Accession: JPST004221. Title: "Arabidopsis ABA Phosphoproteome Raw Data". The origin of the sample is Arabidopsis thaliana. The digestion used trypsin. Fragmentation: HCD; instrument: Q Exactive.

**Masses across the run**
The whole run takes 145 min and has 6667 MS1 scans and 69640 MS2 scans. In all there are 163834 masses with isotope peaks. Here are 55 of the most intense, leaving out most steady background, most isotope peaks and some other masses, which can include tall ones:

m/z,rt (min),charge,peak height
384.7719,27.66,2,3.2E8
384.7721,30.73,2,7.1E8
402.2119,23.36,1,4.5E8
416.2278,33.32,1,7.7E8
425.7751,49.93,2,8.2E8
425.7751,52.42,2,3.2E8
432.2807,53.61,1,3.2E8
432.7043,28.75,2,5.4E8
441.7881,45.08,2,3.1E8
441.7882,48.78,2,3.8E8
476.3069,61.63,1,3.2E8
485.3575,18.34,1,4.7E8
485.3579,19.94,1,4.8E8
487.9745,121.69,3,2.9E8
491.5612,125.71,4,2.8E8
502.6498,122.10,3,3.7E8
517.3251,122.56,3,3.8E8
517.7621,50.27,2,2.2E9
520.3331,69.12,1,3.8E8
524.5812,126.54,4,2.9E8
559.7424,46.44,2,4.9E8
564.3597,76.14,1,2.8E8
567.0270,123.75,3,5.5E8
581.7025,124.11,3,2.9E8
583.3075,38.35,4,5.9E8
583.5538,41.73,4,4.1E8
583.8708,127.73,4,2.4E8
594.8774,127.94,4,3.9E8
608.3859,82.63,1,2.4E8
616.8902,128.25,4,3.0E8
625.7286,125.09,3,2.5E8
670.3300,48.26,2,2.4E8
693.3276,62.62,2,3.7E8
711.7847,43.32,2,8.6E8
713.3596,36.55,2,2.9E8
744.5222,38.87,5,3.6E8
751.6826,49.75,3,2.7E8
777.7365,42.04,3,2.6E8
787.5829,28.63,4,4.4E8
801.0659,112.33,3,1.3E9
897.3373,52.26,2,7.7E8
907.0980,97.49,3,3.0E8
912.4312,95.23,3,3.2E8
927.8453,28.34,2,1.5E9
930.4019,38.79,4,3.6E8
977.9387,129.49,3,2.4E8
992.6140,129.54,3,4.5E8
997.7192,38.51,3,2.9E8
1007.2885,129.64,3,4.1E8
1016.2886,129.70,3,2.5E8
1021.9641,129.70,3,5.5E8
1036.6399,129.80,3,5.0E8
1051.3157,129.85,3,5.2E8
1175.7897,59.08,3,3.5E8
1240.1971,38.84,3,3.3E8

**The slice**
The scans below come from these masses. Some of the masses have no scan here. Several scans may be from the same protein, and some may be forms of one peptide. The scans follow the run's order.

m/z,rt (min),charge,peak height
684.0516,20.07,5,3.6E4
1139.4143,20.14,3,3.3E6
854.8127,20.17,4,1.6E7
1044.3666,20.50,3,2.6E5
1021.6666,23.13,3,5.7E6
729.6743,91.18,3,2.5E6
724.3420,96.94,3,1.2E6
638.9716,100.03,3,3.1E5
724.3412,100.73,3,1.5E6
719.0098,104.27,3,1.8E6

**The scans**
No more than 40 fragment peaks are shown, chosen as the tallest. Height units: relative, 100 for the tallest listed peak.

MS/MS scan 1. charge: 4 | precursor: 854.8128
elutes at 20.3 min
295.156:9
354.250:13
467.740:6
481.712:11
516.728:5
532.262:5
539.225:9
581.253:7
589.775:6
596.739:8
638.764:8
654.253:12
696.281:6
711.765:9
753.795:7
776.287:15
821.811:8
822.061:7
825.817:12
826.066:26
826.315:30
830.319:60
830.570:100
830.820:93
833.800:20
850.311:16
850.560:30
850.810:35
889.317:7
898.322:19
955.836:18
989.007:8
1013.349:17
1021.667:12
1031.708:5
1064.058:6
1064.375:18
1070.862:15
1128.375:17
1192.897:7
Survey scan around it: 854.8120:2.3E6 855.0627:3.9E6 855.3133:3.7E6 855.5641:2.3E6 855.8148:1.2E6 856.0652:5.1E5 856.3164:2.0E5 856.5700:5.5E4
Peak annotations:
295.156  y4(2+)
481.712  y7(2+)
539.225  y8(2+)
596.739  y9(2+)
654.253  y10(2+)
711.765  y11(2+)
776.287  y12(2+)
833.800  y13(2+)
898.322  y14(2+)
955.836  y15(2+)
1013.349  y16(2+)
1070.862  y17(2+)
1128.375  y18(2+)
1192.897  y19(2+)
1021.667  y25(3+)
1064.375  y26(3+)
354.250  b3
516.728  b9(2+)
581.253  b10(2+)
638.764  b11(2+)
696.281  b12(2+)
753.795  b13(2+)
889.317  y14-H2O(2+)
467.740  b9-H3PO4(2+)
532.262  b10-H3PO4(2+)
589.775  b11-H3PO4(2+)
830.319  prec-H3PO4(4+)
850.311  prec-H2O(4+)
850.560  prec-NH3(4+)
830.570  prec-H3PO4(4+) isotope
830.820  prec-H3PO4(4+) 2nd isotope
850.810  prec-NH3(4+) isotope
Putative peptide: KPKPGNQS(+79.97)DEDDDDEDEDDDDEEDERER
Match probability: 0.99

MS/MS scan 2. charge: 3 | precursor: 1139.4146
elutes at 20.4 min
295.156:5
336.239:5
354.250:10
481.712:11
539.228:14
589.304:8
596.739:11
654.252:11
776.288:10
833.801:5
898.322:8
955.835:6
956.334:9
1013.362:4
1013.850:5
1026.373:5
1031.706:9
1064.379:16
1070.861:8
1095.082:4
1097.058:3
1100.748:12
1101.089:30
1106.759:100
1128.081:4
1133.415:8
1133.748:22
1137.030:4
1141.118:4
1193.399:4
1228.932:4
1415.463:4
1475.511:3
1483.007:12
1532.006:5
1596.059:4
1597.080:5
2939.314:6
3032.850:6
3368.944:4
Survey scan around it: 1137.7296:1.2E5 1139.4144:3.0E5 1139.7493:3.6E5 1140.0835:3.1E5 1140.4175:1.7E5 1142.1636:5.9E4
Same neutral mass as scan 1, at another charge and at about the same time. Recurring here: that scan's y8(2+), y9(2+), y10(2+), y12(2+), y13(2+), y14(2+), y15(2+) and y17(2+).
Peak annotations:
589.304  y4
295.156  y4(2+)
481.712  y7(2+)
539.228  y8(2+)
596.739  y9(2+)
654.252  y10(2+)
776.288  y12(2+)
833.801  y13(2+)
898.322  y14(2+)
955.835  y15(2+)
1070.861  y17(2+)
1532.006  y25(2+)
1596.059  y26(2+)
354.250  b3
1483.007  y25-H3PO4(2+)
336.239  b3-H2O
1106.759  prec-H3PO4(3+)
1133.415  prec-H2O(3+)
1133.748  prec-NH3(3+)
956.334  y15(2+) isotope
Putative peptide: KPKPGNQS(+79.97)DEDDDDEDEDDDDEEDERER
Match probability: 0.90

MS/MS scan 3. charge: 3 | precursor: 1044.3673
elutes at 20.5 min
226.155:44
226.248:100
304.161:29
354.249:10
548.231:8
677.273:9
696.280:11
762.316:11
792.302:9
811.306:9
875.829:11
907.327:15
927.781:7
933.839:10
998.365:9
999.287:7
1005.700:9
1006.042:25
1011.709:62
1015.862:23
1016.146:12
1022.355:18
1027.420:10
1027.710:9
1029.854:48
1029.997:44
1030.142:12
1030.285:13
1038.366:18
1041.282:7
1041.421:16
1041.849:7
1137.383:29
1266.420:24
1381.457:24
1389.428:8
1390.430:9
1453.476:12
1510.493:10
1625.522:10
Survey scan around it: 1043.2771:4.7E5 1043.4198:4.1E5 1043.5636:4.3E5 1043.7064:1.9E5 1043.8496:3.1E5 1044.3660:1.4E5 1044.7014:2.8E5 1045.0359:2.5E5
Compared with scan 2, the neutral mass is about 285.14 Da lighter. The peaks in common include scan 2's b3. Moved by the same mass, divided by the ion's charge: scan 2's y4 to 304.161 (y2 here), y25(2+) to 1389.428 (y23(2+) here), y26(2+) to 1453.476 (y24(2+) here).
Peak annotations:
304.161  y2
548.231  y4
677.273  y5
792.302  y6
907.327  y7
1022.355  y8
1137.383  y9
1266.420  y10
1381.457  y11
1510.493  y12
1625.522  y13
1389.428  y23(2+)
1453.476  y24(2+)
226.155  b2
354.249  b3
696.280  b12(2+)
811.306  b14(2+)
875.829  b15(2+)
762.316  b14-H3PO4(2+)
1011.709  prec-H3PO4(3+)
1038.366  prec-H2O(3+)
Putative peptide: KPKPGNQS(+79.97)DEDDDDEDEDDDDEEDER
Match probability: 0.98

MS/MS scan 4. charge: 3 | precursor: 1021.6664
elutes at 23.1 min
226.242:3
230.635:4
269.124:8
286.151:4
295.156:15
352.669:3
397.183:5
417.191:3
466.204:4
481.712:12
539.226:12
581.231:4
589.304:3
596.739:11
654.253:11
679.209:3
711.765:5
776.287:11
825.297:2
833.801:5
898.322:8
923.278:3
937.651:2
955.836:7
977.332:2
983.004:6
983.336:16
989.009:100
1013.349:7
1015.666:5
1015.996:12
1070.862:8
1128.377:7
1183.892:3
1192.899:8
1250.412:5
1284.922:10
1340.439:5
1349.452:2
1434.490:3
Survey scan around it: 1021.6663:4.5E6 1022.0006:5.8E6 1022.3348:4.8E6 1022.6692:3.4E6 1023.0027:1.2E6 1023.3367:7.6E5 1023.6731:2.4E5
Relative to scan 2, the neutral mass is about 353.24 Da lighter. Recurring here: that scan's y8(2+), y9(2+), y10(2+), y12(2+), y13(2+), y14(2+), y15(2+) and y17(2+).
Peak annotations:
230.635  y3(2+)
589.304  y4
295.156  y4(2+)
352.669  y5(2+)
417.191  y6(2+)
481.712  y7(2+)
539.226  y8(2+)
596.739  y9(2+)
654.253  y10(2+)
711.765  y11(2+)
776.287  y12(2+)
833.801  y13(2+)
898.322  y14(2+)
955.836  y15(2+)
1013.349  y16(2+)
1070.862  y17(2+)
1128.377  y18(2+)
1192.899  y19(2+)
1250.412  y20(2+)
269.124  b3
397.183  b4
679.209  b6
923.278  b8
286.151  y2-H2O
1183.892  y19-H2O(2+)
1284.922  y21-H3PO4(2+)
1434.490  y24-H3PO4(2+)
466.204  b5-H3PO4
581.231  b6-H3PO4
825.297  b8-H3PO4
989.009  prec-H3PO4(3+)
1015.666  prec-H2O(3+)
1015.996  prec-NH3(3+)
Putative peptide: PGNQS(+79.97)DEDDDDEDEDDDDEEDERER
Match probability: 0.99

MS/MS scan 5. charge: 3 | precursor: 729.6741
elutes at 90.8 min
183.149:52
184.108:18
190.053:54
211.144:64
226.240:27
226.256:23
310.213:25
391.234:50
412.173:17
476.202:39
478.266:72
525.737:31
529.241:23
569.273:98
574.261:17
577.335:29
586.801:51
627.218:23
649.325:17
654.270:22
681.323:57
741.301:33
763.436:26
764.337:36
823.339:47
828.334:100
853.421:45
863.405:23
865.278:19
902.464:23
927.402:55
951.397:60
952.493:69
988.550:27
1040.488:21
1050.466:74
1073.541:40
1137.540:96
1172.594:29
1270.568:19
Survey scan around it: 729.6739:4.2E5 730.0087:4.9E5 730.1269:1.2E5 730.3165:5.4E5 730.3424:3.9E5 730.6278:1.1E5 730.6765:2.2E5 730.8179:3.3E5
Peak annotations:
654.270  y5
741.301  y6
828.334  y7
927.402  y8
1040.488  y9
1137.540  y10
569.273  y10(2+)
627.218  b5
823.339  b7
951.397  b8
1050.466  b9
764.337  y7-CH4SO
863.405  y8-CH4SO
1073.541  y10-CH4SO
529.241  b5-H3PO4
853.421  b8-H3PO4
952.493  b9-H3PO4
183.149  int PL-CO
211.144  int PL
310.213  int VPL
Putative peptide: YPQS(+79.97)APVQVPLVSSAM(+15.99)M(+15.99)NR
Match probability: 0.55
Lower-ranked matches: Y(+79.97)PQSAPVQVPLVSSAM(+15.99)M(+15.99)NR (confidence 0.40)
The doubt is over which residue is modified.

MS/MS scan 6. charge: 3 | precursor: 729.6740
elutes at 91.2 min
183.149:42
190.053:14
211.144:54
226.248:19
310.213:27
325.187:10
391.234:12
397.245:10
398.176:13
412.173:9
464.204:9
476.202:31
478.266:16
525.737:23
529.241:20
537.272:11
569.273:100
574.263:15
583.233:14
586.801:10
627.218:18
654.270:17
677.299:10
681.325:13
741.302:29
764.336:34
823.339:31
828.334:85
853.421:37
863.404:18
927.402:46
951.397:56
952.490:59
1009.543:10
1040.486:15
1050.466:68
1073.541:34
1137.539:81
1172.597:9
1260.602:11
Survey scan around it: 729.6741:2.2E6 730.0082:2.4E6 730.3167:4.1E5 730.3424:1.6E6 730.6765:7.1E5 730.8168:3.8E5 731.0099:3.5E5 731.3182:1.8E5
Peak annotations:
583.233  y4
654.270  y5
741.302  y6
828.334  y7
927.402  y8
464.204  y8(2+)
1040.486  y9
1137.539  y10
569.273  y10(2+)
627.218  b5
823.339  b7
951.397  b8
1050.466  b9
1260.602  b11
677.299  y6-CH4SO
764.336  y7-CH4SO
863.404  y8-CH4SO
1073.541  y10-CH4SO
537.272  y10-CH4SO(2+)
529.241  b5-H3PO4
853.421  b8-H3PO4
952.490  b9-H3PO4
183.149  int PL-CO
211.144  int PL
310.213  int VPL
325.187  int PVQ
397.245  int PLVS
Putative peptide: YPQS(+79.97)APVQVPLVSSAM(+15.99)M(+15.99)NR
Match probability: 0.55
Lower-ranked matches: Y(+79.97)PQSAPVQVPLVSSAM(+15.99)M(+15.99)NR (confidence 0.40)
The doubt is over which residue is modified.

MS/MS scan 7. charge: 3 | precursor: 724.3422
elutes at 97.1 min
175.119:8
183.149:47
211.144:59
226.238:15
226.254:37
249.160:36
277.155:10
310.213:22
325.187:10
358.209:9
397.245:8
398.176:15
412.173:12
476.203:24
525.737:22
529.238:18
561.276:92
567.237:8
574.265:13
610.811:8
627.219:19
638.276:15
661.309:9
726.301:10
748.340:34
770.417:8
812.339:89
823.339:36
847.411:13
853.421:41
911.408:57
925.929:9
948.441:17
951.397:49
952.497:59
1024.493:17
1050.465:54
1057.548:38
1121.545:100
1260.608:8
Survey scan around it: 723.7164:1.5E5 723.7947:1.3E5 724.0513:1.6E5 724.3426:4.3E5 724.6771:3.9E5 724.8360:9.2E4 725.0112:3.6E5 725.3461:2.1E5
Peak annotations:
175.119  y1
567.237  y4
638.276  y5
812.339  y7
911.408  y8
1024.493  y9
1121.545  y10
561.276  y10(2+)
610.811  y11(2+)
627.219  b5
823.339  b7
951.397  b8
1050.465  b9
1260.608  b11
661.309  y6-CH4SO
748.340  y7-CH4SO
847.411  y8-CH4SO
1057.548  y10-CH4SO
183.149  int PL-CO
211.144  int PL
310.213  int VPL
325.187  int PVQ
397.245  int PLVS
Putative peptide: Y(+79.97)PQSAPVQVPLVSSAM(+15.99)MNR
Match probability: 0.45
Lower-ranked matches: Y(+79.97)PQSAPVQVPLVSSAMM(+15.99)NR (confidence 0.35); YPQS(+79.97)APVQVPLVSSAM(+15.99)MNR (confidence 0.15)
The doubt is over which residue is modified.

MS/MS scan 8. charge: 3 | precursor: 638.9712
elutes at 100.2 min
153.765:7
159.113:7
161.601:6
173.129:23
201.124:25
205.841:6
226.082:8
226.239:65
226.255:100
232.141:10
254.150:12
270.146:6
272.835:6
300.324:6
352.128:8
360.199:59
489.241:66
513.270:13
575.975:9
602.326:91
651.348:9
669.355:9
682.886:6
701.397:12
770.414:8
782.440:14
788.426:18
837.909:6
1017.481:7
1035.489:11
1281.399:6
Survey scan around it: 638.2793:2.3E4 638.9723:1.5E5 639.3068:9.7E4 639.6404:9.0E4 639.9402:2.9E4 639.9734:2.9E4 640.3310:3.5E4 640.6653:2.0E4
Peak annotations:
232.141  y2
360.199  y4
489.241  y5
602.326  y6
701.397  y7
788.426  y8
1035.489  y10
201.124  b2
770.414  y8-H2O
1017.481  y10-H2O
254.150  b3-H2O
669.355  b7-H3PO4
782.440  b8-H3PO4
173.129  a2
Putative peptide: SLAQSS(+79.97)LLSC(+57.02)SVLEGAGR
Match probability: 0.40
Lower-ranked matches: SLAQS(+79.97)SLLSC(+57.02)SVLEGAGR (confidence 0.35); S(+79.97)LAQSSLLSC(+57.02)SVLEGAGR (confidence 0.20); SLAQSSLLS(+79.97)C(+57.02)SVLEGAGR (confidence 0.05)
The doubt is over which residue is modified.

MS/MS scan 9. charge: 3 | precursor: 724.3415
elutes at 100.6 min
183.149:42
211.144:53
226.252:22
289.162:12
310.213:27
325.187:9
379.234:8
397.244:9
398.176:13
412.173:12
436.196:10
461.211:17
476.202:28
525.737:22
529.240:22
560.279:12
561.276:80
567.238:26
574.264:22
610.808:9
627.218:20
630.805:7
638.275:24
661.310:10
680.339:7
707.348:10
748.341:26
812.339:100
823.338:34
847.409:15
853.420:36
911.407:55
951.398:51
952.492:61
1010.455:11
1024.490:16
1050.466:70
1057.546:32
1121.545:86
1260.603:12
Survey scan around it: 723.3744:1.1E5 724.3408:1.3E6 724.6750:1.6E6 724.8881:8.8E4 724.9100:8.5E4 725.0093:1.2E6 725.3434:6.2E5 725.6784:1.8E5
Peak annotations:
289.162  y2
436.196  y3
567.238  y4
638.275  y5
812.339  y7
911.407  y8
1024.490  y9
1121.545  y10
561.276  y10(2+)
610.808  y11(2+)
627.218  b5
823.338  b7
951.398  b8
1050.466  b9
1260.603  b11
661.310  y6-CH4SO
748.341  y7-CH4SO
847.409  y8-CH4SO
1057.546  y10-CH4SO
183.149  int PL-CO
211.144  int PL
310.213  int VPL
325.187  int PVQ
397.244  int PLVS
Putative peptide: Y(+79.97)PQSAPVQVPLVSSAMM(+15.99)NR
Match probability: 0.75
Lower-ranked matches: YPQS(+79.97)APVQVPLVSSAMM(+15.99)NR (confidence 0.20)
The doubt is over which residue is modified.
Probably co-isolated: GILGYTEDDVVSTDFVGDNR/3 at m/z 724.68, with y4 461.211, y5 560.279, y6 707.348, y9 1010.455

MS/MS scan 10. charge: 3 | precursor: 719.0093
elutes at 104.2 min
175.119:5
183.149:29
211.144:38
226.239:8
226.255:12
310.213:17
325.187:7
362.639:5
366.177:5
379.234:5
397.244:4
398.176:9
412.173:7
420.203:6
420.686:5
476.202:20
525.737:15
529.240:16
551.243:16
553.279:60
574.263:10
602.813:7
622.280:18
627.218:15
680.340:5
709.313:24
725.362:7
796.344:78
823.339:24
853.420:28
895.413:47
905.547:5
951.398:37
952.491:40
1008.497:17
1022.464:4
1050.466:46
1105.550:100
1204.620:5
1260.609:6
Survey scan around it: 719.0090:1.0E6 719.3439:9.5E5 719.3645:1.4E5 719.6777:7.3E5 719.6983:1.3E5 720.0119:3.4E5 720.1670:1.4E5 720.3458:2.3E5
Peak annotations:
175.119  y1
420.203  y3
551.243  y4
622.280  y5
709.313  y6
796.344  y7
895.413  y8
1008.497  y9
1105.550  y10
553.279  y10(2+)
1204.620  y11
602.813  y11(2+)
627.218  b5
823.339  b7
951.398  b8
1050.466  b9
1260.609  b11
529.240  b5-H3PO4
725.362  b7-H3PO4
853.420  b8-H3PO4
952.491  b9-H3PO4
183.149  int PL-CO
211.144  int PL
310.213  int VPL
325.187  int PVQ
397.244  int PLVS
Putative peptide: YPQS(+79.97)APVQVPLVSSAMMNR
Match probability: 0.85
Lower-ranked matches: PYQS(+79.97)APVQVPLVSSAMMNR (confidence 0.05); Y(+79.97)PQSAPVQVPLVSSAMMNR (confidence 0.05)

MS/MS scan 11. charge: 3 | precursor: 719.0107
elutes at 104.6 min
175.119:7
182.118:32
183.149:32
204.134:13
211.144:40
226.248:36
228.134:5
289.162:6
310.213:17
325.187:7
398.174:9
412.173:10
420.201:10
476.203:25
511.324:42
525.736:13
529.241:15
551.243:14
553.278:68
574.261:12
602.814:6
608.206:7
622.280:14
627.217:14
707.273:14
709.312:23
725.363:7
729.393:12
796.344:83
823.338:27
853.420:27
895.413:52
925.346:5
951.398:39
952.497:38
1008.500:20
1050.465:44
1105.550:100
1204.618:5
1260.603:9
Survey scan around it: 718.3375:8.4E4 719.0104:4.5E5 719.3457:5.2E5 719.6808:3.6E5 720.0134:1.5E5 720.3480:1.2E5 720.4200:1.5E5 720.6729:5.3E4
Same precursor as scan 10 and at about the same time. Shared peaks include that scan's y6, y7, y8, y9, y10, y10(2+), y11 and y11(2+).
Peak annotations:
175.119  y1
289.162  y2
420.201  y3
551.243  y4
622.280  y5
709.312  y6
796.344  y7
895.413  y8
1008.500  y9
1105.550  y10
553.278  y10(2+)
1204.618  y11
602.814  y11(2+)
627.217  b5
823.338  b7
951.398  b8
1050.465  b9
1260.603  b11
529.241  b5-H3PO4
725.363  b7-H3PO4
853.420  b8-H3PO4
952.497  b9-H3PO4
183.149  int PL-CO
211.144  int PL
228.134  int VQ
310.213  int VPL
325.187  int PVQ
Putative peptide: YPQS(+79.97)APVQVPLVSSAMMNR
Match probability: 0.85
Lower-ranked matches: Y(+79.97)PQSAPVQVPLVSSAMMNR (confidence 0.10)
The doubt is over which residue is modified.

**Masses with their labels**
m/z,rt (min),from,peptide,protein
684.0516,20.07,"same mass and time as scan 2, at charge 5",KPKPGNQS(+79.97)DEDDDDEDEDDDDEEDERER,PAM68
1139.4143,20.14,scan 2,KPKPGNQS(+79.97)DEDDDDEDEDDDDEEDERER,PAM68
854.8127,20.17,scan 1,KPKPGNQS(+79.97)DEDDDDEDEDDDDEEDERER,PAM68
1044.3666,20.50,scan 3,KPKPGNQS(+79.97)DEDDDDEDEDDDDEEDER,PAM68
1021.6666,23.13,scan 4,PGNQS(+79.97)DEDDDDEDEDDDDEEDERER,PAM68
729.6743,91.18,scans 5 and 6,YPQS(+79.97)APVQVPLVSSAM(+15.99)M(+15.99)NR (site uncertain),S40-7
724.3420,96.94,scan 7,Y(+79.97)PQSAPVQVPLVSSAM(+15.99)MNR (site uncertain),S40-7
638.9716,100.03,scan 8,SLAQSS(+79.97)LLSC(+57.02)SVLEGAGR (site uncertain),S40-7
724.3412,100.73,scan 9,Y(+79.97)PQSAPVQVPLVSSAMM(+15.99)NR (site uncertain),S40-7
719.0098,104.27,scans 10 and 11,YPQS(+79.97)APVQVPLVSSAMMNR (site uncertain),S40-7

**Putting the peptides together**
- Scans 1, 2, 3 and 4: 3 peptides of Protein PAM68, chloroplastic (PAM68, O49668). These scans cover residues 82-109 of its 214 residues.
- Scans 5, 6, 7, 8, 9, 10 and 11: 2 peptides of Protein S40-7 (S40-7, Q9LKA1). These scans cover residues 154-172 and 204-221 of its 243 residues.